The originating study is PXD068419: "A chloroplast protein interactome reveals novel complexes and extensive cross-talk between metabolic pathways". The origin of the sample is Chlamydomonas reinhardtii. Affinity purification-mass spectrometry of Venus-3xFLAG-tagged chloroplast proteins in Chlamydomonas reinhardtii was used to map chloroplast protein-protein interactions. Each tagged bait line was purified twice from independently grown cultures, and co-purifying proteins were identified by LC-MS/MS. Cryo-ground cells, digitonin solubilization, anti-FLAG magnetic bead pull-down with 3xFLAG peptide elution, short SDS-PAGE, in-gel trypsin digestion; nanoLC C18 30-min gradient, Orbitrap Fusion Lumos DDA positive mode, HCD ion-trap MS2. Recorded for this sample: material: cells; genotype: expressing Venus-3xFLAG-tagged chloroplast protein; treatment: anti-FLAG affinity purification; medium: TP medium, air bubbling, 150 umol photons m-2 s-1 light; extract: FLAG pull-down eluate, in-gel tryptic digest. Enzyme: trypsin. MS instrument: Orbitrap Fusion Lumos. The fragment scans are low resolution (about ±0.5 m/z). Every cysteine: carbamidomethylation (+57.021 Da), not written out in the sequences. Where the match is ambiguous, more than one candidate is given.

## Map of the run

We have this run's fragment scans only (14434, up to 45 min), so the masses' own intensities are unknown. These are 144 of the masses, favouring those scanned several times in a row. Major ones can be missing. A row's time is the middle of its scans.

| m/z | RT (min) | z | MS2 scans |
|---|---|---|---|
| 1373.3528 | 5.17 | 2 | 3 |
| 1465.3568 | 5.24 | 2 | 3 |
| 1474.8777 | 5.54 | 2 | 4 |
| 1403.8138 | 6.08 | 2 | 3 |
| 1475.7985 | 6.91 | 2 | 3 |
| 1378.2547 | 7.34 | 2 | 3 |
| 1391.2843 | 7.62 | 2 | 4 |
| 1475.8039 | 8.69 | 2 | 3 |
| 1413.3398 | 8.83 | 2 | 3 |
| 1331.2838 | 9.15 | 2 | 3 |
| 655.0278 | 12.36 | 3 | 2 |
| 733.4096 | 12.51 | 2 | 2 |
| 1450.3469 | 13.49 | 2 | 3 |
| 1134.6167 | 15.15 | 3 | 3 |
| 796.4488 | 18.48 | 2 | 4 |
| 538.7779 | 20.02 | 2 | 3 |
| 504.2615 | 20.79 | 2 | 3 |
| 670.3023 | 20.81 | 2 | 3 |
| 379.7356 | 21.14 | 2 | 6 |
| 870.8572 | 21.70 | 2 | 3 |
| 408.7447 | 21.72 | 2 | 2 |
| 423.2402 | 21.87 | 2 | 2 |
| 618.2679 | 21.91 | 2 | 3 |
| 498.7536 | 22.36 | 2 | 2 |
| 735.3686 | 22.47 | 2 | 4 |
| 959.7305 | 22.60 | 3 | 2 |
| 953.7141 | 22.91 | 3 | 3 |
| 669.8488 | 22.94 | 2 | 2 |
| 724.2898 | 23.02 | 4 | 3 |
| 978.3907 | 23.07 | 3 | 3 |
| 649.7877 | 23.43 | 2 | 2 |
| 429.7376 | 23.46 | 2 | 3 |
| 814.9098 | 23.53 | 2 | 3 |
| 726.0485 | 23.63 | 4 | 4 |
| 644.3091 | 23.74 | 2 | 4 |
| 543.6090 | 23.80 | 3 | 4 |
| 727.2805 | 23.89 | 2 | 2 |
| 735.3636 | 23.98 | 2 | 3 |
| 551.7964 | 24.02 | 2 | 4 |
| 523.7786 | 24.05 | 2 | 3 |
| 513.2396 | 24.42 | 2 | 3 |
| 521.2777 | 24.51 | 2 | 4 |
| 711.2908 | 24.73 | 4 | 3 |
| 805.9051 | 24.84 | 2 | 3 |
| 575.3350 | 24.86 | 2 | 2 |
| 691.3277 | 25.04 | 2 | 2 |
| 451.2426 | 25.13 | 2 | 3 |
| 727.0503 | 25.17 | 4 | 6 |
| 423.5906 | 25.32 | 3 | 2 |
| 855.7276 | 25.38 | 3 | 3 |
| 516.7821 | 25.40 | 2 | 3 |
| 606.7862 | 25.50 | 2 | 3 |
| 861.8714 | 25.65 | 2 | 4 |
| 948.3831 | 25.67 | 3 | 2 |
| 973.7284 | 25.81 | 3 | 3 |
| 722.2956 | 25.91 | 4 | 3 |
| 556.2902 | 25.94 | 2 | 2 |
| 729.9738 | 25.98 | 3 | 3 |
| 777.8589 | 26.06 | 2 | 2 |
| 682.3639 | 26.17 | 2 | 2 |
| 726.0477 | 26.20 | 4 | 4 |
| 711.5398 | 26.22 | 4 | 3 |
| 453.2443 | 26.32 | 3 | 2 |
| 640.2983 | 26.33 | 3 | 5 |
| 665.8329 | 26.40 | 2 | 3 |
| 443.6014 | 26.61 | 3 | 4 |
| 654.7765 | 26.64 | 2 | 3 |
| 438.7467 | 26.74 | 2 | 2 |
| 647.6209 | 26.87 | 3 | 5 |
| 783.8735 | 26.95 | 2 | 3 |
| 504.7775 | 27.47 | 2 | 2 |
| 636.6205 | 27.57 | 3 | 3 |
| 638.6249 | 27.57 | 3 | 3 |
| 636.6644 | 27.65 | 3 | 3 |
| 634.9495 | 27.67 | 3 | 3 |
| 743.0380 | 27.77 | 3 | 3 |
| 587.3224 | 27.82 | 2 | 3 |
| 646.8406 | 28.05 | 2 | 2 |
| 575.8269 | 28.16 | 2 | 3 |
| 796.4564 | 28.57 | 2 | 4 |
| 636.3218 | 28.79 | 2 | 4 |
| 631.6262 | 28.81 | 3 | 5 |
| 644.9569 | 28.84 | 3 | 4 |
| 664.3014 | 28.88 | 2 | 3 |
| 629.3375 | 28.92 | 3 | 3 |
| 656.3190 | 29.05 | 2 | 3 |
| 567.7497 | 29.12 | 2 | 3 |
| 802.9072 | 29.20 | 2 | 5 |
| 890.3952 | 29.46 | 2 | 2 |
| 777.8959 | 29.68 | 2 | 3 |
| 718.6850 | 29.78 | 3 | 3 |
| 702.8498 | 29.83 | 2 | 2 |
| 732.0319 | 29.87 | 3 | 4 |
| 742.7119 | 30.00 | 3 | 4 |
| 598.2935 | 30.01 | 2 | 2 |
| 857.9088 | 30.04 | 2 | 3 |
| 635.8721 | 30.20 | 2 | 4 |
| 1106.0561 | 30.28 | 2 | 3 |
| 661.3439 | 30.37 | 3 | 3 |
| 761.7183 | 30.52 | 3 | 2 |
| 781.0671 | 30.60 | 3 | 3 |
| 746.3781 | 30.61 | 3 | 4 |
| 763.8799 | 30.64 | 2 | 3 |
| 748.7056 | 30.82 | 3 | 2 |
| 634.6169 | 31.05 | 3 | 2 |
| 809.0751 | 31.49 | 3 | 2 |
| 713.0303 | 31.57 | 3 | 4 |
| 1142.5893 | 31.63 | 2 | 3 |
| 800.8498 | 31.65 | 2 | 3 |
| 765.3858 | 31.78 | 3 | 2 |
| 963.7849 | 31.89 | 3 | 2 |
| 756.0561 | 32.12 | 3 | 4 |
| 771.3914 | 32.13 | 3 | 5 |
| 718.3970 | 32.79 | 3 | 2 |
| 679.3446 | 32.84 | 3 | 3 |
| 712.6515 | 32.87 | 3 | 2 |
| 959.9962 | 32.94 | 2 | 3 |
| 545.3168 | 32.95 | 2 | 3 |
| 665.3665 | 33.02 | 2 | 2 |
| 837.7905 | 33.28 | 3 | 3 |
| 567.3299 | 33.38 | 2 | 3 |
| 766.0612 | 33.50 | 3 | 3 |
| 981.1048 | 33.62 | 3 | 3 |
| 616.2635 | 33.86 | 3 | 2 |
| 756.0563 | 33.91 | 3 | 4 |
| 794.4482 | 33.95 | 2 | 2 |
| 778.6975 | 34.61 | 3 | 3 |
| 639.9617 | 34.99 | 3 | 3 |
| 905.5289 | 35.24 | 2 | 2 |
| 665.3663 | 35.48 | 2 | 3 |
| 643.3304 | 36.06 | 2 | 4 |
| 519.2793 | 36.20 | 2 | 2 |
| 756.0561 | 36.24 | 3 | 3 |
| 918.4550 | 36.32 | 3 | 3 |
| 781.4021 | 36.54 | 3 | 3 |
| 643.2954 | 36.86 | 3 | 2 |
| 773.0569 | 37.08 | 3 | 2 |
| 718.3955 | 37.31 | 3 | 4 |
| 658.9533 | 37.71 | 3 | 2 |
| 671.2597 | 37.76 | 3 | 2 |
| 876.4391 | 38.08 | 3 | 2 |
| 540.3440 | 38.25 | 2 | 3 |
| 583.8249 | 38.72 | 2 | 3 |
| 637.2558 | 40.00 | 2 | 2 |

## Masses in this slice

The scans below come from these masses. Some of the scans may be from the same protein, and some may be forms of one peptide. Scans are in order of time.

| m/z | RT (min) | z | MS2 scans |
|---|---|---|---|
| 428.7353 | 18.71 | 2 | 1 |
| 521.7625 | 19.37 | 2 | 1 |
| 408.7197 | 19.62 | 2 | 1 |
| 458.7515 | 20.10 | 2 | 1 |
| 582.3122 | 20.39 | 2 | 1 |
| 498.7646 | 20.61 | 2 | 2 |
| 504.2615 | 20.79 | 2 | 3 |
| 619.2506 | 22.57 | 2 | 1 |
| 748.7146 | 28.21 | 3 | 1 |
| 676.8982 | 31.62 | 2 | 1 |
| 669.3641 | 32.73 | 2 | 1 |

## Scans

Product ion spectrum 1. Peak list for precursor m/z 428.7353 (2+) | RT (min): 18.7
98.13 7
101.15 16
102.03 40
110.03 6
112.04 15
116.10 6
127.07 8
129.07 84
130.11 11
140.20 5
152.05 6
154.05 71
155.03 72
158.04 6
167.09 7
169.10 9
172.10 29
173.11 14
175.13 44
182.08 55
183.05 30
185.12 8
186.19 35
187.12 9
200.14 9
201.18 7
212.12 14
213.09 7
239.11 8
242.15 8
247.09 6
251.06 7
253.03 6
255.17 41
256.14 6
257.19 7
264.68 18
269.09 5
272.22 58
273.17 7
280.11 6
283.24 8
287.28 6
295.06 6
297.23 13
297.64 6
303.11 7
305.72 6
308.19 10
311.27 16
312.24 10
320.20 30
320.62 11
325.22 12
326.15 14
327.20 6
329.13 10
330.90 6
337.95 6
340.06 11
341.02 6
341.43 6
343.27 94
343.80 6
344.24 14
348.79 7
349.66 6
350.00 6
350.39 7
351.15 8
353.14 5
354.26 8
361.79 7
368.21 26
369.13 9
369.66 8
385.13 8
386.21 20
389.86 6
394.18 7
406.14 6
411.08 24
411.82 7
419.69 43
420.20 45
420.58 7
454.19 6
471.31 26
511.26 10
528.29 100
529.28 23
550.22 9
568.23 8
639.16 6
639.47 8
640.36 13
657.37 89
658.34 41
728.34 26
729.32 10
Likeliest peptide: QAEGKAPR
Confidence in the match: 99%
From: Uncharacterized protein (CHLRE_01g011000v5, A8HP90)
Fragment ions: 101.15 = a1, 172.10 = a2, 175.13 = y1, 182.08 = b2-H2O, 200.14 = b2, 264.68 = y5++, 272.22 = y2, 325.22 = y3-H2O, 326.15 = y3-NH3, 329.13 = b3, 343.27 = y3, 368.21 = b4-H2O, 386.21 = b4, 419.69 = parent-H2O++, 471.31 = y4, 511.26 = y5-NH3, 528.29 = y5, 529.28 = y5 isotope, 568.23 = b6-NH3, 640.36 = y6-NH3, 657.37 = y6, 658.34 = y6 isotope, 728.34 = y7, 729.32 = y7 isotope

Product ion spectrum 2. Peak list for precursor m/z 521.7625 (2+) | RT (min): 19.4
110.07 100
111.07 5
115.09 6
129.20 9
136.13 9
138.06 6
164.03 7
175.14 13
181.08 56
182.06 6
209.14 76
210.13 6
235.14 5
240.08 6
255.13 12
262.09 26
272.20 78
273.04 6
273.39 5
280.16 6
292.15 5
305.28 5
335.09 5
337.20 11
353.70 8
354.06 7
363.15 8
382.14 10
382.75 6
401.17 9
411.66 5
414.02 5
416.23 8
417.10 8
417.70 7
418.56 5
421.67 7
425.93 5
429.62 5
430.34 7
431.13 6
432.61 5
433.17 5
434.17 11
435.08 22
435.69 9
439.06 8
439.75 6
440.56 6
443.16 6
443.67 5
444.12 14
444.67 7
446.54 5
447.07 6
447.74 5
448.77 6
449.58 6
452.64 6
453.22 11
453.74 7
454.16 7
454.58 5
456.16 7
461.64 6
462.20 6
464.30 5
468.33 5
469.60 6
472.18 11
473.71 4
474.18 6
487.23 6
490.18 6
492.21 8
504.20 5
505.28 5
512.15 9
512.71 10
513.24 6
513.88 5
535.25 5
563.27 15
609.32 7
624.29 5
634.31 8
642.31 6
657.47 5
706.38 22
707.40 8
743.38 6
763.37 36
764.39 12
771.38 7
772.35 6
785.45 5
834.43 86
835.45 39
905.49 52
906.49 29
Likeliest peptide: HAAGPHAEPR
Confidence in the match: 99%
From: Phytanoyl-CoA dioxygenase (CHLRE_07g320900v5, A0A2K3DJ17)
Fragment ions: 175.14 = y1, 181.08 = a2, 209.14 = b2, 255.13 = y2-NH3, 262.09 = b3-H2O, 272.20 = y2, 280.16 = b3, 337.20 = b4, 382.14 = y7++, 401.17 = y3, 416.23 = b5-H2O, 434.17 = b5, 453.22 = y9++, 472.18 = y4, 512.71 = parent-H2O++, 609.32 = y5, 624.29 = b7-H2O, 642.31 = b7, 706.38 = y6, 707.40 = y6 isotope, 763.37 = y7, 764.39 = y7 isotope, 771.38 = b8, 834.43 = y8, 835.45 = y8 isotope, 905.49 = y9, 906.49 = y9 isotope

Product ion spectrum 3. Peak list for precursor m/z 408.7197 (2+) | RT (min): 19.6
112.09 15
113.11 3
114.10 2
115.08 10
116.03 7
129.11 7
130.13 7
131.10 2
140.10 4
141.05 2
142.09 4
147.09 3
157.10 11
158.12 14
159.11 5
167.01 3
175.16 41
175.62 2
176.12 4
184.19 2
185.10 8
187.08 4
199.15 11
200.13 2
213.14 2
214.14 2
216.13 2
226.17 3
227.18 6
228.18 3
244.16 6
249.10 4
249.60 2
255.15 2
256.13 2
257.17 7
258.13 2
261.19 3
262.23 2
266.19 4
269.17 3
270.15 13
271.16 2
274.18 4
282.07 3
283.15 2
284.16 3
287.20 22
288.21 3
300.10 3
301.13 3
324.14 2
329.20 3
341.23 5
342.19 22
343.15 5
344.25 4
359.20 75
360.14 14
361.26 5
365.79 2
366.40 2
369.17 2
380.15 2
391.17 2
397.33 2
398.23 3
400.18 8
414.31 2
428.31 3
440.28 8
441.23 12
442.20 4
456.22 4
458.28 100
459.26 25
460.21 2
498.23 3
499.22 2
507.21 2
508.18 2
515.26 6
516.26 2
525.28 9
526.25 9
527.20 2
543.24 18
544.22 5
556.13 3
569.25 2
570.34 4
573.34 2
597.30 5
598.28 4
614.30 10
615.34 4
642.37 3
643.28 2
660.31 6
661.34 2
Likeliest peptide: RSDPSVR
Confidence in the match: 99%
From: Phytanoyl-CoA dioxygenase (CHLRE_07g320900v5, A0A2K3DJ17)
Fragment ions: 129.11 = a1, 157.10 = y1-H2O, 158.12 = y1-NH3, 175.16 = y1, 216.13 = a2, 226.17 = b2-H2O, 227.18 = b2-NH3, 244.16 = b2, 274.18 = y2, 287.20 = y5++, 341.23 = b3-H2O, 342.19 = b3-NH3, 359.20 = b3, 360.14 = b3 isotope, 440.28 = y4-H2O, 441.23 = y4-NH3, 442.20 = y4-NH3 isotope, 456.22 = b4, 458.28 = y4, 459.26 = y4 isotope, 525.28 = b5-H2O, 526.25 = b5-NH3, 527.20 = b5-NH3 isotope, 543.24 = b5, 544.22 = b5 isotope, 614.30 = a6, 660.31 = y6, 661.34 = y6 isotope

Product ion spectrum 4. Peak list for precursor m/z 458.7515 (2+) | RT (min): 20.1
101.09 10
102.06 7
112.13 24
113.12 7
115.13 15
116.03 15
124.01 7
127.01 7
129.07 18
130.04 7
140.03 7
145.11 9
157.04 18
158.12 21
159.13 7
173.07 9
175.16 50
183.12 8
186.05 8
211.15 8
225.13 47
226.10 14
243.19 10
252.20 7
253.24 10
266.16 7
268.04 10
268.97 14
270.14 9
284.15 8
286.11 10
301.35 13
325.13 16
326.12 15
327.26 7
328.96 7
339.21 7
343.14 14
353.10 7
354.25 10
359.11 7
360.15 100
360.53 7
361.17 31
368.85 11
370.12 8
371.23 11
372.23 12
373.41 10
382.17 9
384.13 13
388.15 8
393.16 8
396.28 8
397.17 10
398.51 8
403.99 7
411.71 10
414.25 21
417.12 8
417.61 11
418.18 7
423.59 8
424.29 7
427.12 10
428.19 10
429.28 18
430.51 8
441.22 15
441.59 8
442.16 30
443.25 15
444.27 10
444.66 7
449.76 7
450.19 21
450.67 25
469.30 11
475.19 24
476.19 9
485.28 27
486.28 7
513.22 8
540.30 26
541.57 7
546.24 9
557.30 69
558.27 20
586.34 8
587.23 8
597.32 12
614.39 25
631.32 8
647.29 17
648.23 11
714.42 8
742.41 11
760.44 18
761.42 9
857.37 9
Likeliest peptide: RLTAN[Deamidated]GQR
Confidence in the match: 99%
From: Small ribosomal subunit protein eS19 (CHLRE_02g106600v5, A8I403)
Fragment ions: 129.07 = a1, 158.12 = y1-NH3, 175.16 = y1, 252.20 = b2-H2O, 253.24 = b2-NH3, 270.14 = b2, 286.11 = y2-NH3, 343.14 = a3 or y3-NH3, 354.25 = b3-NH3, 360.15 = y3, 371.23 = b3, 424.29 = b4-H2O, 449.76 = parent-H2O++, 475.19 = y4, 476.19 = y4 isotope, 540.30 = b5-NH3, 546.24 = y5, 557.30 = b5, 558.27 = b5 isotope, 597.32 = b6-NH3, 614.39 = b6, 647.29 = y6, 714.42 = a7, 742.41 = b7, 760.44 = y7, 761.42 = y7 isotope

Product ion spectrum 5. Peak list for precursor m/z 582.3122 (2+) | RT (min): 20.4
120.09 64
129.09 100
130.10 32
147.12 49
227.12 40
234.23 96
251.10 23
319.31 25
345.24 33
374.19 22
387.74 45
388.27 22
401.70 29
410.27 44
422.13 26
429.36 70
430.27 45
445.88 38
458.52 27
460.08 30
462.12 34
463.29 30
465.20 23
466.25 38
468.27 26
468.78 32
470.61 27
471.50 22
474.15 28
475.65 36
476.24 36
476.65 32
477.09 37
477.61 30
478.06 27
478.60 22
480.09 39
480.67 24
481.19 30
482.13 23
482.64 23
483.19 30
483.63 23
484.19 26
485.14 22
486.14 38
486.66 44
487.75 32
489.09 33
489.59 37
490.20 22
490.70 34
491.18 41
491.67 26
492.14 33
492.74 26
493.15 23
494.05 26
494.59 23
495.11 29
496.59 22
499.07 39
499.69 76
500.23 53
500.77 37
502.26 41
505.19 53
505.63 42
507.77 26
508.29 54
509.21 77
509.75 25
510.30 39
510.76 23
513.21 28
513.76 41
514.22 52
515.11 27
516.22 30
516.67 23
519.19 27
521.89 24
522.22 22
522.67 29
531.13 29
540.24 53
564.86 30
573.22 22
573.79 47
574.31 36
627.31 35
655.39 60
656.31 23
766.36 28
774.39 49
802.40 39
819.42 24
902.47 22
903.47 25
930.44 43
Likeliest peptide: RGSKPEFQSK
Confidence in the match: 98%
From: Small ribosomal subunit protein eS19 (CHLRE_02g106600v5, A8I403)
Fragment ions: 120.09 = immonium F, 129.09 = a1 or y1-H2O, 147.12 = y1, 234.23 = y2, 429.36 = b4, 509.21 = y4, 573.22 = parent-H2O++, 655.39 = b6, 656.31 = b6 isotope, 802.40 = b7, 930.44 = b8

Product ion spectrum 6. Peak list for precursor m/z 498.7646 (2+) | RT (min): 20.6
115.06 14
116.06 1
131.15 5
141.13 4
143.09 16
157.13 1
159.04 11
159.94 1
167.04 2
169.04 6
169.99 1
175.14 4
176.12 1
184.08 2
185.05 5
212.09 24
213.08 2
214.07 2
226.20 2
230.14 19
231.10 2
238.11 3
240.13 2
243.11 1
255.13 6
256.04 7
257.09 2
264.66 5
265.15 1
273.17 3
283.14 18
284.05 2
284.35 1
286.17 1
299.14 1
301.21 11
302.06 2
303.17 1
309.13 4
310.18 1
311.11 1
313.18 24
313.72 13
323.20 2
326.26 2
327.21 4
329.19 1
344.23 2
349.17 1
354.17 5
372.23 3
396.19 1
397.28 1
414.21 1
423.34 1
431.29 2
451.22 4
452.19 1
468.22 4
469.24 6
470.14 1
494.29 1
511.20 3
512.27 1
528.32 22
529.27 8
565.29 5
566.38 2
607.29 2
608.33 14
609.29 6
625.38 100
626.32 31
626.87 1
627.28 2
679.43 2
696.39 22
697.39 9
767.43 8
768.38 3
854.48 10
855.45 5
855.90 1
Likeliest peptide: AASAAPPQQR
Confidence in the match: 99%
From: Phytanoyl-CoA dioxygenase (CHLRE_07g320900v5, A0A2K3DJ17)
Fragment ions: 115.06 = a2, 143.09 = b2, 175.14 = y1, 212.09 = b3-H2O, 230.14 = b3, 273.17 = a4, 283.14 = b4-H2O, 301.21 = b4, 313.18 = y5++, 344.23 = a5, 354.17 = b5-H2O, 372.23 = b5, 431.29 = y3, 451.22 = b6-H2O, 452.19 = b6-H2O isotope, 469.24 = b6, 470.14 = b6 isotope, 511.20 = y4-NH3, 512.27 = y4-NH3 isotope, 528.32 = y4, 529.27 = y4 isotope, 608.33 = y5-NH3, 609.29 = y5-NH3 isotope, 625.38 = y5, 626.32 = y5 isotope, 696.39 = y6, 697.39 = y6 isotope, 767.43 = y7, 768.38 = y7 isotope, 854.48 = y8, 855.45 = y8 isotope

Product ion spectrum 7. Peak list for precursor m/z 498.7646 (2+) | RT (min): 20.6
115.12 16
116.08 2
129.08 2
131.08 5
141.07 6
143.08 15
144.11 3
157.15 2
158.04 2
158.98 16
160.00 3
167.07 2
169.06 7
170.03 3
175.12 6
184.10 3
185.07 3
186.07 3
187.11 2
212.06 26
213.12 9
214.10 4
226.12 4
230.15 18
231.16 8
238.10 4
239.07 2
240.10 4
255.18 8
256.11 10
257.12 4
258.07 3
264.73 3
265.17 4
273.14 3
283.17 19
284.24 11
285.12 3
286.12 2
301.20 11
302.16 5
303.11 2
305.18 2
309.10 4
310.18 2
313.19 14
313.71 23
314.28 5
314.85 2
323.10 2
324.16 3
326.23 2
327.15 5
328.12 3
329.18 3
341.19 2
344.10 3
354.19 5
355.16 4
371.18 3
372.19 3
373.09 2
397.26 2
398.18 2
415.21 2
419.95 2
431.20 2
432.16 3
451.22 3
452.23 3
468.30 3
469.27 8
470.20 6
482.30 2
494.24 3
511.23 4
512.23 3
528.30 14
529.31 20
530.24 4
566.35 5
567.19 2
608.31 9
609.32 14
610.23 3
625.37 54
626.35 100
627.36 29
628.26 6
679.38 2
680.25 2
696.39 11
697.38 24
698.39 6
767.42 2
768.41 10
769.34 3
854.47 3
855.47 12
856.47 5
The same precursor as scan 6 and at about the same time. Recurring here: scan 6's b6, y1, y3, y4, y5, y5++, y6 and y8.
Likeliest peptide: AASAAPPQQR
Confidence in the match: 99%
From: Phytanoyl-CoA dioxygenase (CHLRE_07g320900v5, A0A2K3DJ17)
Fragment ions: 115.12 = a2, 143.08 = b2, 157.15 = y1-H2O, 175.12 = y1, 212.06 = b3-H2O, 230.15 = b3, 273.14 = a4, 283.17 = b4-H2O, 301.20 = b4, 313.19 = y5++, 354.19 = b5-H2O, 372.19 = b5, 431.20 = y3, 451.22 = b6-H2O, 469.27 = b6, 528.30 = y4, 566.35 = b7, 567.19 = b7 isotope, 608.31 = y5-NH3, 625.37 = y5, 679.38 = y6-NH3, 696.39 = y6, 854.47 = y8

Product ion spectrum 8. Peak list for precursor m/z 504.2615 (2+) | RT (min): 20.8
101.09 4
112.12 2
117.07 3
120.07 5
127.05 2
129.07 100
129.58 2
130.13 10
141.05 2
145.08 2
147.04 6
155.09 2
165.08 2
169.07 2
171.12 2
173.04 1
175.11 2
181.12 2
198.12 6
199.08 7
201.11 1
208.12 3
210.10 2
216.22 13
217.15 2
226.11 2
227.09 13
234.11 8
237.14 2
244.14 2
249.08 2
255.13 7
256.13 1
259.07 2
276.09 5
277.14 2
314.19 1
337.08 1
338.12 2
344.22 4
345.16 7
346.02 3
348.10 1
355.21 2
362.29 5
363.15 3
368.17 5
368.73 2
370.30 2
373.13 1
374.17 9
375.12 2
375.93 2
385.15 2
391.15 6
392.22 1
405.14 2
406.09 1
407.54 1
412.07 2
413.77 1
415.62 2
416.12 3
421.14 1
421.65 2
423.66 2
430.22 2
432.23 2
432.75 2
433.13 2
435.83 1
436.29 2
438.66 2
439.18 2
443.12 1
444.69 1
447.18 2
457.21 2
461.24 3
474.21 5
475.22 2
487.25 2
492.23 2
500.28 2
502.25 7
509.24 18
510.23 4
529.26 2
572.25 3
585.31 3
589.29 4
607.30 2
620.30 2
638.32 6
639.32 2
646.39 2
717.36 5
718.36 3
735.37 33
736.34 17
Compared with scan 5, this peptide measures about 156.10 Da lighter. Shared peaks include scan 5's y1, y2 and y4.
Likeliest peptide: GSKPEFQSK
Confidence in the match: 99%
From: Small ribosomal subunit protein eS19 (CHLRE_02g106600v5, A8I403)
Fragment ions: 117.07 = a2, 120.07 = immonium F, 127.05 = b2-H2O, 129.07 = y1-H2O, 145.08 = b2, 147.04 = y1, 216.22 = y2-H2O, 234.11 = y2, 344.22 = y3-H2O, 345.16 = y3-NH3, 362.29 = y3, 509.24 = y4, 510.23 = y4 isotope, 638.32 = y5, 639.32 = y5 isotope, 717.36 = y6-H2O, 735.37 = y6, 736.34 = y6 isotope

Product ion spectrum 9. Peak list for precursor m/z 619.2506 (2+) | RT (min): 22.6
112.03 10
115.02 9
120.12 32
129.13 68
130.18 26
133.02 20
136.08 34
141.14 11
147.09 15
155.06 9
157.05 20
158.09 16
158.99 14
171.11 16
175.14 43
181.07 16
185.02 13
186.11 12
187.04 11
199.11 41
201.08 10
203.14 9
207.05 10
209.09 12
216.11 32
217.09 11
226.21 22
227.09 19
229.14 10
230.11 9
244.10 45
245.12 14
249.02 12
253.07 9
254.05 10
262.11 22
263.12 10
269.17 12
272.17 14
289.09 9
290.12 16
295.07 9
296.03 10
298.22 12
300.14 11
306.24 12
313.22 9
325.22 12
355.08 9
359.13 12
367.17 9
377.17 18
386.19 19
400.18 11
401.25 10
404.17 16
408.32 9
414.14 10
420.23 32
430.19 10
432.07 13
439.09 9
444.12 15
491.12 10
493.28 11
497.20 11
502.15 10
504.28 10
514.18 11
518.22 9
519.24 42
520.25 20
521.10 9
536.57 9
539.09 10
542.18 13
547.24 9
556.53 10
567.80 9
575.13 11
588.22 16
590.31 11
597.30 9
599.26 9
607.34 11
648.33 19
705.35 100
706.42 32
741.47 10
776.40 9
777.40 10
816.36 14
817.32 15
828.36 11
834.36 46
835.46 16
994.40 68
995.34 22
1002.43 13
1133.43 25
Likeliest peptide: NECEGEVNMR
Confidence in the match: 99%
From: Phytanoyl-CoA dioxygenase (CHLRE_07g320900v5, A0A2K3DJ17)
Fragment ions: 175.14 = y1, 216.11 = a2, 244.10 = b2, 306.24 = y2, 386.19 = b3-H2O, 404.17 = b3, 420.23 = y3, 519.24 = y4, 648.33 = y5, 705.35 = y6, 706.42 = y6 isotope, 816.36 = y7-H2O, 817.32 = y7-NH3, 834.36 = y7, 835.46 = y7 isotope, 994.40 = y8, 995.34 = y8 isotope

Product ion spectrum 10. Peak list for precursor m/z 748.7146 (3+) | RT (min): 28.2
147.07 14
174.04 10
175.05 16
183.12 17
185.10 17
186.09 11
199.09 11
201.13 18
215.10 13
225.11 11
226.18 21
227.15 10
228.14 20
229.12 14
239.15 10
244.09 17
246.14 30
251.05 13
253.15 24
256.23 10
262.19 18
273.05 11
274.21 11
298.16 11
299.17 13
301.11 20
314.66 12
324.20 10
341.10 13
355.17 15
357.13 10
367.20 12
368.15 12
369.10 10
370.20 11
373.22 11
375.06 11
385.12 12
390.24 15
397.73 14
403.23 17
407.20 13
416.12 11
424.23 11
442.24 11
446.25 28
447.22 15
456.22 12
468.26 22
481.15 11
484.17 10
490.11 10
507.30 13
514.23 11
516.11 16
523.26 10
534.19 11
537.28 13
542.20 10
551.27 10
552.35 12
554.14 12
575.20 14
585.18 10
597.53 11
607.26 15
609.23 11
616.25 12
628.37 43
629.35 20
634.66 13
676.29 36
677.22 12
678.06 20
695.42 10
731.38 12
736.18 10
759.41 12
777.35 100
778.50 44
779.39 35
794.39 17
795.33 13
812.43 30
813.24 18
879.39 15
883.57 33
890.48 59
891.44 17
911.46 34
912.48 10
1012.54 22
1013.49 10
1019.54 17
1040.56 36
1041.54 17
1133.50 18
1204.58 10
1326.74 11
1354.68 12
Likeliest peptide: VRVLCPSVEANEITTEAEAR
Confidence in the match: 99%
From: Phytanoyl-CoA dioxygenase (CHLRE_07g320900v5, A0A2K3DJ17)
Fragment ions: 175.05 = y1, 228.14 = a2 or y2-H2O, 239.15 = b2-NH3, 246.14 = y2, 256.23 = b2, 314.66 = b5++, 355.17 = b3, 357.13 = y3-H2O, 375.06 = y3, 446.25 = y4, 456.22 = b8++, 468.26 = b4, 575.20 = y5, 628.37 = b5, 629.35 = b5 isotope, 676.29 = y6, 677.22 = y6 isotope, 678.06 = b12++, 777.35 = y7, 778.50 = y7 isotope, 794.39 = b7-H2O, 812.43 = b7, 813.24 = b7 isotope, 890.48 = y8, 891.44 = y8 isotope, 911.46 = b8, 912.48 = b8 isotope, 1012.54 = a9, 1019.54 = y9, 1040.56 = b9, 1041.54 = b9 isotope, 1133.50 = y10, 1204.58 = y11, 1354.68 = b12

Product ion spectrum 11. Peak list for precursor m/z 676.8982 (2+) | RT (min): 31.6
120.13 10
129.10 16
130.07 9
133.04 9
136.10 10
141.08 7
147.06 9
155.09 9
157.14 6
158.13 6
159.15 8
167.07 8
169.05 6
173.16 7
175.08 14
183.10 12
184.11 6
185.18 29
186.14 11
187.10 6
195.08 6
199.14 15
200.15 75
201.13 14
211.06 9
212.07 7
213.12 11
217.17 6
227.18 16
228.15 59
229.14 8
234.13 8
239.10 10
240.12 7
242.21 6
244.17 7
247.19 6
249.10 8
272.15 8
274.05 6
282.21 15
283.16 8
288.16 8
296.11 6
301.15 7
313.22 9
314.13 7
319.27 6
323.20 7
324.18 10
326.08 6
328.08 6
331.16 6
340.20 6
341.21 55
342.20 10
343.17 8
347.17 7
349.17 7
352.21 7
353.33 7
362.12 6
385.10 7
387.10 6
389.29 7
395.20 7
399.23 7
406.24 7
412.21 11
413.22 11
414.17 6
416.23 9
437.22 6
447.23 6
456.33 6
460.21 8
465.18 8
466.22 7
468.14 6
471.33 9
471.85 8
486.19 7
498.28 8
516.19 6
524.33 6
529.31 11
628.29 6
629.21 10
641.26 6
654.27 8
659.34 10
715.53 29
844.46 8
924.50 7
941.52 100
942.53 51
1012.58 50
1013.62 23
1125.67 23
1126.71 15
Likeliest peptide: NLLAPESVLQLR
Confidence in the match: 99%
From: Phytanoyl-CoA dioxygenase (CHLRE_07g320900v5, A0A2K3DJ17)
Fragment ions: 157.14 = y1-H2O, 175.08 = y1, 200.15 = a2, 211.06 = b2-NH3, 228.15 = b2, 288.16 = y2, 313.22 = a3, 323.20 = b3-H2O, 324.18 = b3-NH3, 341.21 = b3, 395.20 = b4-NH3, 399.23 = y3-NH3, 412.21 = b4, 416.23 = y3, 471.33 = y8++, 529.31 = y4, 628.29 = y5, 715.53 = y6, 844.46 = y7, 924.50 = y8-NH3, 941.52 = y8, 942.53 = y8 isotope, 1012.58 = y9, 1013.62 = y9 isotope, 1125.67 = y10, 1126.71 = y10 isotope

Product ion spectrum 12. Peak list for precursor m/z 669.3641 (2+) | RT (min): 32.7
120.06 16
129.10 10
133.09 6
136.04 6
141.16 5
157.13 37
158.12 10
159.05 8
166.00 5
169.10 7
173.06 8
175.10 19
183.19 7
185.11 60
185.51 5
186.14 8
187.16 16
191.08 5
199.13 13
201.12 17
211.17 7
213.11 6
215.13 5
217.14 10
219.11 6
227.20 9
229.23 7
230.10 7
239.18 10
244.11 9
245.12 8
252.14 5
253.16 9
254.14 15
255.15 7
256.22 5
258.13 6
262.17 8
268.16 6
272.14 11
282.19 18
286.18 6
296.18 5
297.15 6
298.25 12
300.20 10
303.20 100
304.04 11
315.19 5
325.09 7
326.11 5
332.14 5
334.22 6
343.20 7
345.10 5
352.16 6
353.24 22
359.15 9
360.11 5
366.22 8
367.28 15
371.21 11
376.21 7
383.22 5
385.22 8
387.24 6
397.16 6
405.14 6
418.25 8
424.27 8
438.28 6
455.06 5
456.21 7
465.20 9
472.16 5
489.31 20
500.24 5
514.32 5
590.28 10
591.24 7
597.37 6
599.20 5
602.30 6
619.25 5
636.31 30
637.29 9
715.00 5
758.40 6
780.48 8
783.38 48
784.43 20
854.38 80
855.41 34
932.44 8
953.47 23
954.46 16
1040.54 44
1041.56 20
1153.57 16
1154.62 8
Likeliest peptide: LALSVAFFADGAR
Confidence in the match: 99%
From: Phytanoyl-CoA dioxygenase (CHLRE_07g320900v5, A0A2K3DJ17)
Fragment ions: 120.06 = immonium F, 157.13 = a2 or y1-H2O, 175.10 = y1, 185.11 = b2, 229.23 = y2-NH3, 286.18 = y3-NH3, 298.25 = b3, 303.20 = y3, 367.28 = b4-H2O, 385.22 = b4, 418.25 = y4, 472.16 = y5-NH3, 489.31 = y5, 619.25 = y6-NH3, 636.31 = y6, 637.29 = y6 isotope, 783.38 = y7, 784.43 = y7 isotope, 854.38 = y8, 855.41 = y8 isotope, 953.47 = y9, 954.46 = y9 isotope, 1040.54 = y10, 1041.56 = y10 isotope, 1153.57 = y11, 1154.62 = y11 isotope

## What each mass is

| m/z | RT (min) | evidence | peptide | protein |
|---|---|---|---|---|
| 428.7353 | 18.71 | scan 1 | QAEGKAPR | Uncharacterized protein (A8HP90) |
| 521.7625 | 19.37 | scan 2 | HAAGPHAEPR | Phytanoyl-CoA dioxygenase (A0A2K3DJ17) |
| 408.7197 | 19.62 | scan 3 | RSDPSVR | Phytanoyl-CoA dioxygenase (A0A2K3DJ17) |
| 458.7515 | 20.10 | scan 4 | RLTAN[Deamidated]GQR | Small ribosomal subunit protein eS19 (A8I403) |
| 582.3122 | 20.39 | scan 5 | RGSKPEFQSK | Small ribosomal subunit protein eS19 (A8I403) |
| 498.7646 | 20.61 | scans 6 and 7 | AASAAPPQQR | Phytanoyl-CoA dioxygenase (A0A2K3DJ17) |
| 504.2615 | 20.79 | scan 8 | GSKPEFQSK | Small ribosomal subunit protein eS19 (A8I403) |
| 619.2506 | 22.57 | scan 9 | NECEGEVNMR | Phytanoyl-CoA dioxygenase (A0A2K3DJ17) |
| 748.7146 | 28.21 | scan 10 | VRVLCPSVEANEITTEAEAR | Phytanoyl-CoA dioxygenase (A0A2K3DJ17) |
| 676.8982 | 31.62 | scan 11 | NLLAPESVLQLR | Phytanoyl-CoA dioxygenase (A0A2K3DJ17) |
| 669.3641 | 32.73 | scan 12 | LALSVAFFADGAR | Phytanoyl-CoA dioxygenase (A0A2K3DJ17) |

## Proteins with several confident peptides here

- Scans 2, 3, 6, 7, 9, 10, 11 and 12: 7 peptides of Phytanoyl-CoA dioxygenase (CHLRE_07g320900v5, A0A2K3DJ17). These scans cover residues 128-137, 144-153, 181-202, 211-230, 401-413 and 418-424 of its 475 residues.
- Scans 4, 5 and 8: 3 peptides of Small ribosomal subunit protein eS19 (CHLRE_02g106600v5, A8I403). These scans cover residues 89-98 and 126-133 of its 150 residues.